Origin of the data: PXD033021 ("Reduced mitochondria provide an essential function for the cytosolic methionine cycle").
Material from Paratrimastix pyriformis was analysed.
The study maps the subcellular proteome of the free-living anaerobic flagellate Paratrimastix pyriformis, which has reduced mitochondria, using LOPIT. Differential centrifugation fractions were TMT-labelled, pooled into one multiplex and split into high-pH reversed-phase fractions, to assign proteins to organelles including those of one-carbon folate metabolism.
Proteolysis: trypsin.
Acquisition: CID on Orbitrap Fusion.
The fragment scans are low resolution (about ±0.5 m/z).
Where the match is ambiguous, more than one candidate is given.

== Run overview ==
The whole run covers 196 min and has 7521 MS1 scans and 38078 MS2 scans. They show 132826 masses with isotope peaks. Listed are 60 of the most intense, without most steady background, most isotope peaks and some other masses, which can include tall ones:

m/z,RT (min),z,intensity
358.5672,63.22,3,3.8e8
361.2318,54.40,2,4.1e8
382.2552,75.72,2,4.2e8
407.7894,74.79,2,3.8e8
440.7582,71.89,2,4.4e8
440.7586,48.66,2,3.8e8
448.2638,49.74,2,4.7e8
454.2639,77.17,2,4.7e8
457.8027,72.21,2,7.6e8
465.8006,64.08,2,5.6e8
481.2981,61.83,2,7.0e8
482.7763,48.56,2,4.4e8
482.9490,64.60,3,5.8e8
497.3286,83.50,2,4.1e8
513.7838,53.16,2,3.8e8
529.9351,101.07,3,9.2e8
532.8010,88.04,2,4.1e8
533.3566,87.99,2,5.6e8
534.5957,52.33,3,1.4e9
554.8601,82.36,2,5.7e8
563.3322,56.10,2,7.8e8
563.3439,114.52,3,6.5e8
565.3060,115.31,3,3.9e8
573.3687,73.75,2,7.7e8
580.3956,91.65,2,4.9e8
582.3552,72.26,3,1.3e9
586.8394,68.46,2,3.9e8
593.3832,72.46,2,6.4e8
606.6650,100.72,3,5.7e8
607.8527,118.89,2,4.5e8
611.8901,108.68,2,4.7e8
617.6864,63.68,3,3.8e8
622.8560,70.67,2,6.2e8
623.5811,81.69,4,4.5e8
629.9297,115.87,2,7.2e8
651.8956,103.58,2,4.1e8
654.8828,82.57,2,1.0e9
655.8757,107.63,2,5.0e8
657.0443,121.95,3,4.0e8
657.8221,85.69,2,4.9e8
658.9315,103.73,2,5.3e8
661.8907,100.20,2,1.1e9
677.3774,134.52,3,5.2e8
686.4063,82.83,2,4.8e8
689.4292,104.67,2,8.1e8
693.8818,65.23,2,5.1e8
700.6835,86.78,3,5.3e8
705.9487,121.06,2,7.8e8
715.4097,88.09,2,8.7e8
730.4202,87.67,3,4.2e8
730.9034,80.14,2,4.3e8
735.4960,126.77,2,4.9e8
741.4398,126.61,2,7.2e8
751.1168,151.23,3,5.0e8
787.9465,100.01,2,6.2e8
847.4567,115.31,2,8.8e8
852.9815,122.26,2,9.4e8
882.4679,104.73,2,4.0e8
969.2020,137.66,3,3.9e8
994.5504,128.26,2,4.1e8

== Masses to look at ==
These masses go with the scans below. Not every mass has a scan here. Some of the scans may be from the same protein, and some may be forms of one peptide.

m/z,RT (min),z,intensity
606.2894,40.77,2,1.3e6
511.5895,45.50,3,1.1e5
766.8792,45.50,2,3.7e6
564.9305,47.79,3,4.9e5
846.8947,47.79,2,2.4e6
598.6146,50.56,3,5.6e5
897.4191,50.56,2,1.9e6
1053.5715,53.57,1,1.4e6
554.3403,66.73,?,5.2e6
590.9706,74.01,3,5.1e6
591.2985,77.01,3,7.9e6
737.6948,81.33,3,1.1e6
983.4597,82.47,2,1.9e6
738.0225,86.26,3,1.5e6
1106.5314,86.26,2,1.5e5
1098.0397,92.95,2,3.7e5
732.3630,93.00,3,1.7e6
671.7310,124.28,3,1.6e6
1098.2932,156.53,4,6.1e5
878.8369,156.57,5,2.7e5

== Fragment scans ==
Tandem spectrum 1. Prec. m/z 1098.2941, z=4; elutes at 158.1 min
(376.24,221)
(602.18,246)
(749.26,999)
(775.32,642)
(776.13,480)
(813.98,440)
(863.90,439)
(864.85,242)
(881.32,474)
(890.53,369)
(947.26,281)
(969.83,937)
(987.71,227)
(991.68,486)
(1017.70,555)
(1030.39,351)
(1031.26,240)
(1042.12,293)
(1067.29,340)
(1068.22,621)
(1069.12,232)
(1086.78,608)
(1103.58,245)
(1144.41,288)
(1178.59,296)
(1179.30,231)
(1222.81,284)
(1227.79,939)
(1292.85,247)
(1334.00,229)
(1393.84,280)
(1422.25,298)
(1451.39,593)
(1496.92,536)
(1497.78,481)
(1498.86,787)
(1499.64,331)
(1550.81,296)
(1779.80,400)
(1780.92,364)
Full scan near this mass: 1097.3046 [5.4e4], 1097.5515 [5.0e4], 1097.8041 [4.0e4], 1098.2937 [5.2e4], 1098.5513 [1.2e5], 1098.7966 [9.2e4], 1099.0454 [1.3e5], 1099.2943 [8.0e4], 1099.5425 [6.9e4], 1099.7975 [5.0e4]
Annotation: 376.24 is y(1) +K[+229.1629], 1496.92 is y(12), 749.26 is y(12)(2+), 1068.22 is y(18)(2+), 1292.85 is y(22)(2+), 1103.58 is b(8), 1334.00 is b(23)(2+), 1497.78 is y(12) 13C
Proposed peptides: {"[+229.1629]-QLVANGC[+57.0215]MC[+57.0215]VGEGSNMGC[+57.0215]TPEAIEVLQHAGLLFSPGK[+229.1629]": 0.60}
Source protein: Glutamate dehydrogenase (PAPYR_6291, A0ABQ8UHX7), if the peptide is right

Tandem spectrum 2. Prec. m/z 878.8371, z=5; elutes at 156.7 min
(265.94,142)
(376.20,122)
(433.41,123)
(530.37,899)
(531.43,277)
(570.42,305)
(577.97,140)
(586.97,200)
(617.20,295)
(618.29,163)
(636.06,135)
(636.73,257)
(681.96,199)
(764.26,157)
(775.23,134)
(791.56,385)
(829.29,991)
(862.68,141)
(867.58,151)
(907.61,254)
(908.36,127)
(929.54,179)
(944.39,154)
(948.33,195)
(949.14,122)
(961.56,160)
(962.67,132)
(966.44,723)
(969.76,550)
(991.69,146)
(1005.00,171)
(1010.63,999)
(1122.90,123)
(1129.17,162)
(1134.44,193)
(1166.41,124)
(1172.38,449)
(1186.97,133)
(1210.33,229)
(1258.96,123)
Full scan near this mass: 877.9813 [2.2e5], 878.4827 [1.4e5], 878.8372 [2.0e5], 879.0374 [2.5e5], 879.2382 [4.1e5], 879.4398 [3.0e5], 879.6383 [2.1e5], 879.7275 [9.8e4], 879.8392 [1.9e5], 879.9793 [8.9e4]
Annotation: 376.20 is y(1) +K[+229.1629], 433.41 is y(2) +G, 530.37 is y(3) +P, 265.94 is y(3)(2+), 617.20 is y(4) +S, 764.26 is y(5) +F, 948.33 is y(25)(3+), 1010.63 is y(27)(3+) +GE, 570.42 is b(3) +[+229.1629]-QLV, 681.96 is b(10)(2+), 944.39 is a(7), 531.43 is y(3) 13C
Proposed peptides: {"[+229.1629]-QLVANGC[+57.0215]MC[+57.0215]VGEGSNMGC[+57.0215]TPEAIEVLQHAGLLFSPGK[+229.1629]": 0.90}
Source protein: Glutamate dehydrogenase (PAPYR_6291, A0ABQ8UHX7)

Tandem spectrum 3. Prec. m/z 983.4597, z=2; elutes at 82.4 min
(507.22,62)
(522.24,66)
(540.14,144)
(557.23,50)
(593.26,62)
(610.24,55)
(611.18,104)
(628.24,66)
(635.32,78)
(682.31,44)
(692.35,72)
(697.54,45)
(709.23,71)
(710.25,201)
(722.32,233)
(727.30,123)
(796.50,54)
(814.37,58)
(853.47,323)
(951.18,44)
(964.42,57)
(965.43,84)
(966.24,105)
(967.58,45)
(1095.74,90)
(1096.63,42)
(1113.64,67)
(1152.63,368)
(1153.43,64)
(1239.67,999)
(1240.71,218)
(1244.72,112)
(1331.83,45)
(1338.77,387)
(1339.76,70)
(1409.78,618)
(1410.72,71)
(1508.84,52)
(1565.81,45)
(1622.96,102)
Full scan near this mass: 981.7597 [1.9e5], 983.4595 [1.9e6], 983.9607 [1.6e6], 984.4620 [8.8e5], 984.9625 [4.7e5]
Annotation: 507.22 is y(4), 635.32 is y(5) +Q, 722.32 is y(6) +S, 853.47 is y(7) +M, 1152.63 is y(10) +GLE, 1239.67 is y(11) +S, 1338.77 is y(12) +V, 1409.78 is y(13) +A, 1508.84 is y(14) +V, 1565.81 is y(15) +G, 1622.96 is y(16) +G, 557.23 is b(7), 727.30 is b(9) +AV, 814.37 is b(10) +S, 1113.64 is b(13) +GLE, 1244.72 is b(14) +M, 1331.83 is b(15) +S, 964.42 is y(8)-H2O, 965.43 is y(8)-NH3, 796.50 is b(10)-H2O, 967.58 is b(12)-NH3, 1095.74 is y(9) or b(13)-H2O, 1240.71 is y(11) 13C, 1339.76 is y(12) 13C, 1410.72 is y(13) 13C
Proposed peptides: {"ASNAGGVAVSGLEMSQNSMR": 0.99}
Source protein: Glutamate dehydrogenase (PAPYR_6291, A0ABQ8UHX7)

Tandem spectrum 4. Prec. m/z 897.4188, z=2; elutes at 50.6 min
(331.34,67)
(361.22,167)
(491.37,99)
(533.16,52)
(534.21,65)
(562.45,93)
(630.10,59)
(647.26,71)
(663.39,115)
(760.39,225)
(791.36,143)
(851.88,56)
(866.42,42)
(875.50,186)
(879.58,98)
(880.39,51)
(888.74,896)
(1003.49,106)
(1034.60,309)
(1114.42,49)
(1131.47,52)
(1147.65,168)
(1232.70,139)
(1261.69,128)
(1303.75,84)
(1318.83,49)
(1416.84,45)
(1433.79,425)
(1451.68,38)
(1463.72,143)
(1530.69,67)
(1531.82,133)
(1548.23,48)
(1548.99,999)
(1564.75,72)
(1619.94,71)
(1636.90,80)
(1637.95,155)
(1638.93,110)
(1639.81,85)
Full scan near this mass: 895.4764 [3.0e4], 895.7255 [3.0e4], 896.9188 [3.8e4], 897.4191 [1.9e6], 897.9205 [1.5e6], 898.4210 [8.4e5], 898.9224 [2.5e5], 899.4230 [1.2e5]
Annotation: 361.22 is y(3) +DAR, 647.26 is y(6) +NGD, 760.39 is y(7) +L, 1003.49 is y(9) +NE, 1131.47 is y(10) +Q, 1232.70 is y(11) +T, 1303.75 is y(12) +A, 1463.72 is y(13) +C[+57.0215], 331.34 is b(1) +[+229.1629]-T, 491.37 is b(2) +C[+57.0215], 562.45 is b(3) +A, 663.39 is b(4) +T, 791.36 is b(5) +Q, 1034.60 is b(7) +NE, 1147.65 is b(8) +L, 1261.69 is b(9) +N, 1318.83 is b(10) +G, 1433.79 is b(11) +D, 1619.94 is b(13) +DA, 1114.42 is y(10)-NH3, 1416.84 is b(11)-NH3, 1530.69 is b(12)-H2O, 1531.82 is b(12)-NH3, 888.74 is prec-H2O(2+)
Proposed peptides: {"[+229.1629]-TC[+57.0215]ATQNELNGDDAR": 0.99}
Source protein: Glutamate dehydrogenase (PAPYR_6291, A0ABQ8UHX7)

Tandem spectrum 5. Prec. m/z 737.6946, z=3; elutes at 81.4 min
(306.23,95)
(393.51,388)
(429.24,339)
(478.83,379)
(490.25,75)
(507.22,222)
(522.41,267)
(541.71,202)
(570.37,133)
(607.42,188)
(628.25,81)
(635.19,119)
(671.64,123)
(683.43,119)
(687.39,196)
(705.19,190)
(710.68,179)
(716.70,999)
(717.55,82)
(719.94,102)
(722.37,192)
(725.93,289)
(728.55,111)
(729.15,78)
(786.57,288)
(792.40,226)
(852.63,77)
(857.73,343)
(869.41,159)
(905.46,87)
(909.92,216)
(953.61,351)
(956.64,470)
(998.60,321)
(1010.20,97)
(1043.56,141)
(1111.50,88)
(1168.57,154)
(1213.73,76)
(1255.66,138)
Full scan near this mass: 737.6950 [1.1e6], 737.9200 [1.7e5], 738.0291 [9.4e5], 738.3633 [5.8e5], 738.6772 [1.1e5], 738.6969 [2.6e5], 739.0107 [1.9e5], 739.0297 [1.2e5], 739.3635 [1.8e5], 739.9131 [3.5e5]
Compared with scan 3, this peptide measures about 245.16 Da heavier. Recurring here: that scan's y(4), y(5) and y(6).
Annotation: 306.23 is y(2) +MR, 393.51 is y(3) +S, 507.22 is y(4) +N, 635.19 is y(5) +Q, 722.37 is y(6) +S, 869.41 is y(7) +M[+15.9949], 998.60 is y(8) +E, 1111.50 is y(9) +L, 1168.57 is y(10) +G, 1255.66 is y(11) +S, 628.25 is y(11)(2+), 687.39 is b(6), 786.57 is b(7) +V, 857.73 is b(8) +A, 429.24 is b(8)(2+), 956.64 is b(9) +V, 478.83 is b(9)(2+), 1043.56 is b(10) +S, 522.41 is b(10)(2+), 1213.73 is b(12) +GL, 607.42 is b(12)(2+), 909.92 is b(17)(2+), 953.61 is b(18)(2+) +S, 490.25 is y(4)-NH3, 1010.20 is b(19)-H2O(2+)
Proposed peptides: {"[+229.1629]-ASNAGGVAVSGLEM[+15.9949]SQNSMR": 0.99}
Source protein: Glutamate dehydrogenase (PAPYR_6291, A0ABQ8UHX7)

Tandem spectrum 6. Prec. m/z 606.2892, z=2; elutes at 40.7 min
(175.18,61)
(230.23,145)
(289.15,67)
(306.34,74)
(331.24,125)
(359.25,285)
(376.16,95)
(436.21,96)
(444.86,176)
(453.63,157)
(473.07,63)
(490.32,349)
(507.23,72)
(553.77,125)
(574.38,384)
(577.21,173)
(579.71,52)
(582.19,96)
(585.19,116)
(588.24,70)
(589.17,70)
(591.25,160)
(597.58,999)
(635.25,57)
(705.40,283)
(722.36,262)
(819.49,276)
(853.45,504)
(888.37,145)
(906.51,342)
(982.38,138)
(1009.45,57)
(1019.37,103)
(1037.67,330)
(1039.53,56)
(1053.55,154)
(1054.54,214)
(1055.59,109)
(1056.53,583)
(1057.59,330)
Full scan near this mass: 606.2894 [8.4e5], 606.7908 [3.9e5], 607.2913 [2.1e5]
Compared with scan 3, this peptide measures about 754.34 Da lighter. The peaks in common include that scan's y(4), y(5), y(6) and y(7). Shifted by that mass: scan 3's b(13) to 359.25 (b(1) here), b(14) to 490.32 (b(2) here), b(15) to 577.21 (b(3) here).
Annotation: 175.18 is y(1) +R, 306.34 is y(2) +M, 507.23 is y(4) +NS, 635.25 is y(5) +Q, 722.36 is y(6) +S, 853.45 is y(7) +M, 359.25 is b(1) +[+229.1629]-E, 490.32 is b(2) +M, 577.21 is b(3) +S, 705.40 is b(4) +Q, 819.49 is b(5) +N, 906.51 is b(6) +S, 1037.67 is b(7) +M, 289.15 is y(2)-NH3, 376.16 is y(3)-NH3, 331.24 is a(1), 1009.45 is a(7), 597.58 is prec-H2O(2+)
Proposed peptides: {"[+229.1629]-EMSQNSMR": 0.99}
Source protein: Glutamate dehydrogenase (PAPYR_6291, A0ABQ8UHX7)

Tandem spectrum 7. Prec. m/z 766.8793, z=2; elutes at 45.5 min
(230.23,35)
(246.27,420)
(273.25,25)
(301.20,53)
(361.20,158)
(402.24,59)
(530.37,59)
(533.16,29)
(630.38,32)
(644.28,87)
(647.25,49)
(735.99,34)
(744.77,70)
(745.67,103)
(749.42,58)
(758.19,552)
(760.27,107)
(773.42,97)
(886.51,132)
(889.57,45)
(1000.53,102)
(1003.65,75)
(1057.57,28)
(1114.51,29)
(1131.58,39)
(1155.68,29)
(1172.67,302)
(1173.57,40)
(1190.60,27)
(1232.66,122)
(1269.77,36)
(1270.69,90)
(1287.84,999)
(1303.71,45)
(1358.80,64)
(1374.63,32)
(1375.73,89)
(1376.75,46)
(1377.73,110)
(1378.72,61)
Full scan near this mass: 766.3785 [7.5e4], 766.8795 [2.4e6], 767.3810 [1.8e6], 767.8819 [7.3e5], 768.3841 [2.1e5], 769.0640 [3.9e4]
Compared with scan 4, the neutral mass is about 261.08 Da lighter. Shared peaks include scan 4's y(3), y(6), y(7), y(9), y(10) and y(11). Moved by the same mass: that scan's b(3) to 301.20 (b(1) here), b(4) to 402.24 (b(2) here), b(5) to 530.37 (b(3) here), b(7) to 773.42 (b(5) here), b(8) to 886.51 (b(6) here).
Annotation: 246.27 is y(2) +AR, 361.20 is y(3) +D, 533.16 is y(5) +GD, 647.25 is y(6) +N, 760.27 is y(7) +L, 889.57 is y(8) +E, 1003.65 is y(9) +N, 1131.58 is y(10) +Q, 1232.66 is y(11) +T, 301.20 is b(1) +[+229.1629]-A, 402.24 is b(2) +T, 530.37 is b(3) +Q, 644.28 is b(4) +N, 773.42 is b(5) +E, 886.51 is b(6) +L, 1000.53 is b(7) +N, 1057.57 is b(8) +G, 1172.67 is b(9) +D, 1287.84 is b(10) +D, 1358.80 is b(11) +A, 630.38 is y(6)-NH3, 1114.51 is y(10)-NH3, 1155.68 is b(9)-NH3, 1269.77 is b(10)-H2O, 1270.69 is b(10)-NH3, 273.25 is a(1), 745.67 is a(5), 758.19 is prec-H2O(2+), 1173.57 is b(9) 13C
Proposed peptides: {"[+229.1629]-ATQNELNGDDAR": 0.99}
Source protein: Glutamate dehydrogenase (PAPYR_6291, A0ABQ8UHX7)

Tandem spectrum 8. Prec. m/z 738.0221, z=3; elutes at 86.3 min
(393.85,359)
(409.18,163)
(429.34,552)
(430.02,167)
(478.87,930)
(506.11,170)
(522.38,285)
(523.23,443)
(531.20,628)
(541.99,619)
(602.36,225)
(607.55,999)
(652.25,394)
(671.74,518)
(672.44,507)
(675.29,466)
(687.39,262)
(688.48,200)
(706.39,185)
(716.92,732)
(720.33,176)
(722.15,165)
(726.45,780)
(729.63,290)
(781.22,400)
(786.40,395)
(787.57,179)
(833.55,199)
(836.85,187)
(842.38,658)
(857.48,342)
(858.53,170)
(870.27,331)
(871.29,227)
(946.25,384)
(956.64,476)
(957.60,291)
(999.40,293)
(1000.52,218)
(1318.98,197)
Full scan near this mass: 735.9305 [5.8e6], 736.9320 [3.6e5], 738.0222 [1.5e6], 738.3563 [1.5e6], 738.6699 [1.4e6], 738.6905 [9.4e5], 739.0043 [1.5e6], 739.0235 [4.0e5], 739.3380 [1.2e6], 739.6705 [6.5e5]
Compared with scan 5, this peptide measures about 0.98 Da heavier. The peaks in common include scan 5's b(6), b(7), b(8), b(10)(2+) and b(12)(2+).
Annotation: 409.18 is y(3) +SM[+15.9949]R, 523.23 is y(4) +N, 652.25 is y(5) +Q[+0.9840], 870.27 is y(7) +MS, 999.40 is y(8) +E, 687.39 is b(6), 786.40 is b(7) +V, 857.48 is b(8) +A, 522.38 is b(10)(2+) +VS, 607.55 is b(12)(2+) +GL, 671.74 is b(13)(2+) +E, 781.22 is b(15)(2+) +MS, 946.25 is b(18)(2+) +Q[+0.9840]NS, 541.99 is b(11)-H2O(2+), 602.36 is a(5), 956.64 is y(19)(2+) or b(9), 787.57 is b(7) 13C, 858.53 is b(8) 13C, 871.29 is y(7) 13C, 1000.52 is y(8) 13C
Proposed peptides: {"[+229.1629]-ASNAGGVAVSGLEMSQ[+0.9840]NSM[+15.9949]R": 0.85}
Source protein: Glutamate dehydrogenase (PAPYR_6291, A0ABQ8UHX7)

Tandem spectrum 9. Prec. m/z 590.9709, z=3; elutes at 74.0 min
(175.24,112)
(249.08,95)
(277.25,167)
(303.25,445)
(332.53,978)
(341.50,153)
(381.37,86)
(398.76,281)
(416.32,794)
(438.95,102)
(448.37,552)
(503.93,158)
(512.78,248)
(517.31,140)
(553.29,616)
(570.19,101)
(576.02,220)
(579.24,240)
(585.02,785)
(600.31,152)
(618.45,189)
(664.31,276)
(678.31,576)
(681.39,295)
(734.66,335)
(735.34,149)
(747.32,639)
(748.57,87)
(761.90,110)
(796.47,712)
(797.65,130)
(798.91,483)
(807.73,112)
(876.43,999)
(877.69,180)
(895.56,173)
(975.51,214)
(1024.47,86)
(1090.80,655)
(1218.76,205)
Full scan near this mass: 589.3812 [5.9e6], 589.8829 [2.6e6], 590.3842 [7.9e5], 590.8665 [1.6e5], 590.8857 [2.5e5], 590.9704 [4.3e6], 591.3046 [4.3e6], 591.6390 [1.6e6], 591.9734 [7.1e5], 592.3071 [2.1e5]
Annotation: 175.24 is y(1) +R, 303.25 is y(2) +Q, 553.29 is y(4) +HL, 277.25 is y(4)(2+), 681.39 is y(5) +Q, 341.50 is y(5)(2+), 796.47 is y(6) +D, 398.76 is y(6)(2+), 895.56 is y(7) +V, 448.37 is y(7)(2+), 1024.47 is y(8) +E, 512.78 is y(8)(2+), 517.31 is b(2) +[+229.1629]-WT, 618.45 is b(3) +T, 747.32 is b(4) +E, 876.43 is b(5) +E, 438.95 is b(5)(2+), 975.51 is b(6) +V, 1218.76 is b(8) +DQ, 734.66 is b(10)(2+) +HL, 798.91 is b(11)(2+) +Q, 664.31 is y(5)-NH3, 503.93 is y(8)-H2O(2+), 600.31 is b(3)-H2O, 416.32 is y(3) or b(1), 678.31 is y(11)(2+) or b(9)(2+), 585.02 is prec-H2O(3+), 797.65 is y(6) 13C
Proposed peptides: {"[+229.1629]-WTTEEVDQHLQR": 0.99}
Source protein: Glutamate dehydrogenase (PAPYR_6291, A0ABQ8UHX7)

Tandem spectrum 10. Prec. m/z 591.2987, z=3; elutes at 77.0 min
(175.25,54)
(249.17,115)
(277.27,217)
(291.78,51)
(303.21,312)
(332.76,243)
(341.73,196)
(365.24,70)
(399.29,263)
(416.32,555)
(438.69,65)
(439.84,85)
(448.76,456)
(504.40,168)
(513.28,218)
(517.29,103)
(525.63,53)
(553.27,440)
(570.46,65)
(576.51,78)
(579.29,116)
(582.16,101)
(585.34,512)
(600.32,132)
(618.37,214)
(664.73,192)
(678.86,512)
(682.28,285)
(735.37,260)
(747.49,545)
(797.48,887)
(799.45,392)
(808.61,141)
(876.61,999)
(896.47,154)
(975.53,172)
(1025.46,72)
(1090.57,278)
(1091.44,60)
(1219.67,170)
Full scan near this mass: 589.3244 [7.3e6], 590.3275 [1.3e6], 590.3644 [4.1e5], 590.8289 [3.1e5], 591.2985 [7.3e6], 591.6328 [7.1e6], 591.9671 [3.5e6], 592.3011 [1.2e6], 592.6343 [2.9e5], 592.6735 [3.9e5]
Compared with scan 9, the neutral mass is about 0.98 Da heavier. The peaks in common include scan 9's b(6), y(1), y(2), y(4), y(4)(2+), y(5)(2+), y(7)(2+) and y(8)(2+).
Annotation: 175.25 is y(1) +R, 303.21 is y(2) +Q, 553.27 is y(4) +HL, 277.27 is y(4)(2+), 682.28 is y(5) +Q[+0.9840], 341.73 is y(5)(2+), 797.48 is y(6) +D, 896.47 is y(7) +V, 448.76 is y(7)(2+), 1025.46 is y(8) +E, 513.28 is y(8)(2+), 517.29 is b(2) +[+229.1629]-WT, 618.37 is b(3) +T, 747.49 is b(4) +E, 876.61 is b(5) +E, 438.69 is b(5)(2+), 975.53 is b(6) +V, 1090.57 is b(7) +D, 1219.67 is b(8) +Q[+0.9840], 735.37 is b(10)(2+) +HL, 799.45 is b(11)(2+) +Q, 439.84 is y(7)-H2O(2+), 504.40 is y(8)-H2O(2+), 600.32 is b(3)-H2O, 399.29 is y(6)(2+) or y(3)-NH3, 416.32 is y(3) or b(1), 678.86 is y(11)(2+) or b(9)(2+), 585.34 is prec-H2O(3+), 1091.44 is b(7) 13C
Proposed peptides: {"[+229.1629]-WTTEEVDQ[+0.9840]HLQR": 0.99}
Source protein: Glutamate dehydrogenase (PAPYR_6291, A0ABQ8UHX7)

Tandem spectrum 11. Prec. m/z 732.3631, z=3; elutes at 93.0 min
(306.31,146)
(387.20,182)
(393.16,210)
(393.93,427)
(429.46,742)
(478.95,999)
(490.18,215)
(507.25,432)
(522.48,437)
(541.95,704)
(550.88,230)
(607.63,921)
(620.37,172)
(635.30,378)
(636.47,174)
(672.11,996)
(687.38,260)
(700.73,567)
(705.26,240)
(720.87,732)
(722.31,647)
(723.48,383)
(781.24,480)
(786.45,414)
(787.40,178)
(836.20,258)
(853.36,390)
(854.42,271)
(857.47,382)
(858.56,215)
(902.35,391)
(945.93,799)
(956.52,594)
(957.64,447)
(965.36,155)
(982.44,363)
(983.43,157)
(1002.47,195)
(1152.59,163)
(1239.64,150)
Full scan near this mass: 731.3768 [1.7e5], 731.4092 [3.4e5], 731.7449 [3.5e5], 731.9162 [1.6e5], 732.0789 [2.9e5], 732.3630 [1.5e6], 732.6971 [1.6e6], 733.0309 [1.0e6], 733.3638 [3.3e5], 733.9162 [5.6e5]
Relative to scan 3, this peptide measures about 229.16 Da heavier. The peaks in common include scan 3's y(4), y(5), y(6), y(7), y(10) and y(11). Moved by the same mass: that scan's b(7) to 786.45, b(9) to 956.52.
Annotation: 306.31 is y(2) +MR, 393.16 is y(3) +S, 507.25 is y(4) +N, 635.30 is y(5) +Q, 722.31 is y(6) +S, 853.36 is y(7) +M, 982.44 is y(8) +E, 1152.59 is y(10) +GL, 1239.64 is y(11) +S, 620.37 is y(11)(2+), 687.38 is b(6), 786.45 is b(7) +V, 857.47 is b(8) +A, 956.52 is b(9) +V, 522.48 is b(10)(2+) +S, 550.88 is b(11)(2+) +G, 607.63 is b(12)(2+) +L, 672.11 is b(13)(2+) +E, 781.24 is b(15)(2+) +MS, 902.35 is b(17)(2+) +QN, 945.93 is b(18)(2+) +S, 490.18 is y(4)-NH3, 965.36 is y(8)-NH3, 541.95 is b(11)-H2O(2+), 705.26 is y(6)-NH3 or y(13)(2+), 836.20 is b(16)-H2O(2+) or y(7)-NH3, 1002.47 is b(19)-H2O(2+) or b(19)-NH3(2+), 636.47 is y(5) 13C, 723.48 is y(6) 13C, 787.40 is b(7) 13C, 854.42 is y(7) 13C, 858.56 is b(8) 13C, 957.64 is b(9) 13C, 983.43 is y(8) 13C
Proposed peptides: {"[+229.1629]-ASNAGGVAVSGLEMSQNSMR": 0.99}
Source protein: Glutamate dehydrogenase (PAPYR_6291, A0ABQ8UHX7)

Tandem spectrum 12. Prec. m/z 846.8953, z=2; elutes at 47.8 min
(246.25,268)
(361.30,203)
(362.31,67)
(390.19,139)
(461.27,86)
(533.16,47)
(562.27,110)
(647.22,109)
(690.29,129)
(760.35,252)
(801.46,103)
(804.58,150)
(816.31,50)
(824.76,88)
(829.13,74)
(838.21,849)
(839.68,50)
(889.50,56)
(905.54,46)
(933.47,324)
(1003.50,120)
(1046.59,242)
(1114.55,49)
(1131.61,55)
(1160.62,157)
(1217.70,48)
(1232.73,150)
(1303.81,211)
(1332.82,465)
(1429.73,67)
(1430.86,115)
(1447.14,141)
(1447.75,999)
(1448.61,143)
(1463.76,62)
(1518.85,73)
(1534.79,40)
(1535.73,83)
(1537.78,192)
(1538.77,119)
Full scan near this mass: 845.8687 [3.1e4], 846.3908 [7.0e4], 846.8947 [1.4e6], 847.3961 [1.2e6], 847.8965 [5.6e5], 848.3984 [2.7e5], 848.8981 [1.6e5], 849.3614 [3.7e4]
Against scan 4, this peptide measures about 101.05 Da lighter. Recurring here: scan 4's y(3), y(6), y(7), y(9), y(10), y(11) and y(12). Shifted by that mass: that scan's b(2) to 390.19 (b(1) here), b(3) to 461.27 (b(2) here), b(4) to 562.27 (b(3) here), b(5) to 690.29 (b(4) here), b(7) to 933.47 (b(6) here).
Annotation: 246.25 is y(2) +AR, 361.30 is y(3) +D, 533.16 is y(5) +GD, 647.22 is y(6) +N, 760.35 is y(7) +L, 889.50 is y(8) +E, 1003.50 is y(9) +N, 1131.61 is y(10) +Q, 1232.73 is y(11) +T, 1303.81 is y(12) +A, 390.19 is b(1) +[+229.1629]-C[+57.0215], 461.27 is b(2) +A, 562.27 is b(3) +T, 690.29 is b(4) +Q, 804.58 is b(5) +N, 933.47 is b(6) +E, 1046.59 is b(7) +L, 1160.62 is b(8) +N, 1217.70 is b(9) +G, 1332.82 is b(10) +D, 1447.75 is b(11) +D, 1518.85 is b(12) +A, 1114.55 is y(10)-NH3, 1429.73 is b(11)-H2O, 1430.86 is b(11)-NH3, 905.54 is a(6), 838.21 is prec-H2O(2+), 1448.61 is b(11) 13C
Proposed peptides: {"[+229.1629]-C[+57.0215]ATQNELNGDDAR": 0.99}
Source protein: Glutamate dehydrogenase (PAPYR_6291, A0ABQ8UHX7)

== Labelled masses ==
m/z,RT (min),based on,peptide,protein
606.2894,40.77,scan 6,[+229.1629]-EMSQNSMR,Glutamate dehydrogenase (A0ABQ8UHX7)
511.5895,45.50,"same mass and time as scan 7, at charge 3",[+229.1629]-ATQNELNGDDAR,Glutamate dehydrogenase (A0ABQ8UHX7)
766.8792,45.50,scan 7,[+229.1629]-ATQNELNGDDAR,Glutamate dehydrogenase (A0ABQ8UHX7)
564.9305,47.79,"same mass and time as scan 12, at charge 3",[+229.1629]-C[+57.0215]ATQNELNGDDAR,Glutamate dehydrogenase (A0ABQ8UHX7)
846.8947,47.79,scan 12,[+229.1629]-C[+57.0215]ATQNELNGDDAR,Glutamate dehydrogenase (A0ABQ8UHX7)
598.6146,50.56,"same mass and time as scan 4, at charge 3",[+229.1629]-TC[+57.0215]ATQNELNGDDAR,Glutamate dehydrogenase (A0ABQ8UHX7)
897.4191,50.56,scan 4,[+229.1629]-TC[+57.0215]ATQNELNGDDAR,Glutamate dehydrogenase (A0ABQ8UHX7)
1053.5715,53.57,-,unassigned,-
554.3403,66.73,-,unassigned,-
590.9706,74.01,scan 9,[+229.1629]-WTTEEVDQHLQR,Glutamate dehydrogenase (A0ABQ8UHX7)
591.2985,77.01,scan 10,[+229.1629]-WTTEEVDQ[+0.9840]HLQR,Glutamate dehydrogenase (A0ABQ8UHX7)
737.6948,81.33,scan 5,[+229.1629]-ASNAGGVAVSGLEM[+15.9949]SQNSMR,Glutamate dehydrogenase (A0ABQ8UHX7)
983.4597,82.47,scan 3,ASNAGGVAVSGLEMSQNSMR,Glutamate dehydrogenase (A0ABQ8UHX7)
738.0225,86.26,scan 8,[+229.1629]-ASNAGGVAVSGLEMSQ[+0.9840]NSM[+15.9949]R,Glutamate dehydrogenase (A0ABQ8UHX7)
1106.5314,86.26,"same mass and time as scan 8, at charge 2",[+229.1629]-ASNAGGVAVSGLEMSQ[+0.9840]NSM[+15.9949]R,Glutamate dehydrogenase (A0ABQ8UHX7)
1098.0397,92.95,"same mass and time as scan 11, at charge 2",[+229.1629]-ASNAGGVAVSGLEMSQNSMR,Glutamate dehydrogenase (A0ABQ8UHX7)
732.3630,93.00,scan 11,[+229.1629]-ASNAGGVAVSGLEMSQNSMR,Glutamate dehydrogenase (A0ABQ8UHX7)
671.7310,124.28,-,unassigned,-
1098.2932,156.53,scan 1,[+229.1629]-QLVANGC[+57.0215]MC[+57.0215]VGEGSNMGC[+57.0215]TPEAIEVLQHAGLLFSPGK[+229.1629] (uncertain),"Glutamate dehydrogenase (A0ABQ8UHX7), if the peptide is right"
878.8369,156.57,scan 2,[+229.1629]-QLVANGC[+57.0215]MC[+57.0215]VGEGSNMGC[+57.0215]TPEAIEVLQHAGLLFSPGK[+229.1629],Glutamate dehydrogenase (A0ABQ8UHX7)

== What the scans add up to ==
- Scans 2, 3, 4, 5, 6, 7, 8, 9, 10, 11 and 12: 7 peptides of Glutamate dehydrogenase (PAPYR_6291, A0ABQ8UHX7). These scans cover residues 319-389 and 392-403 of its 447 residues. Scan 1 may belong here too.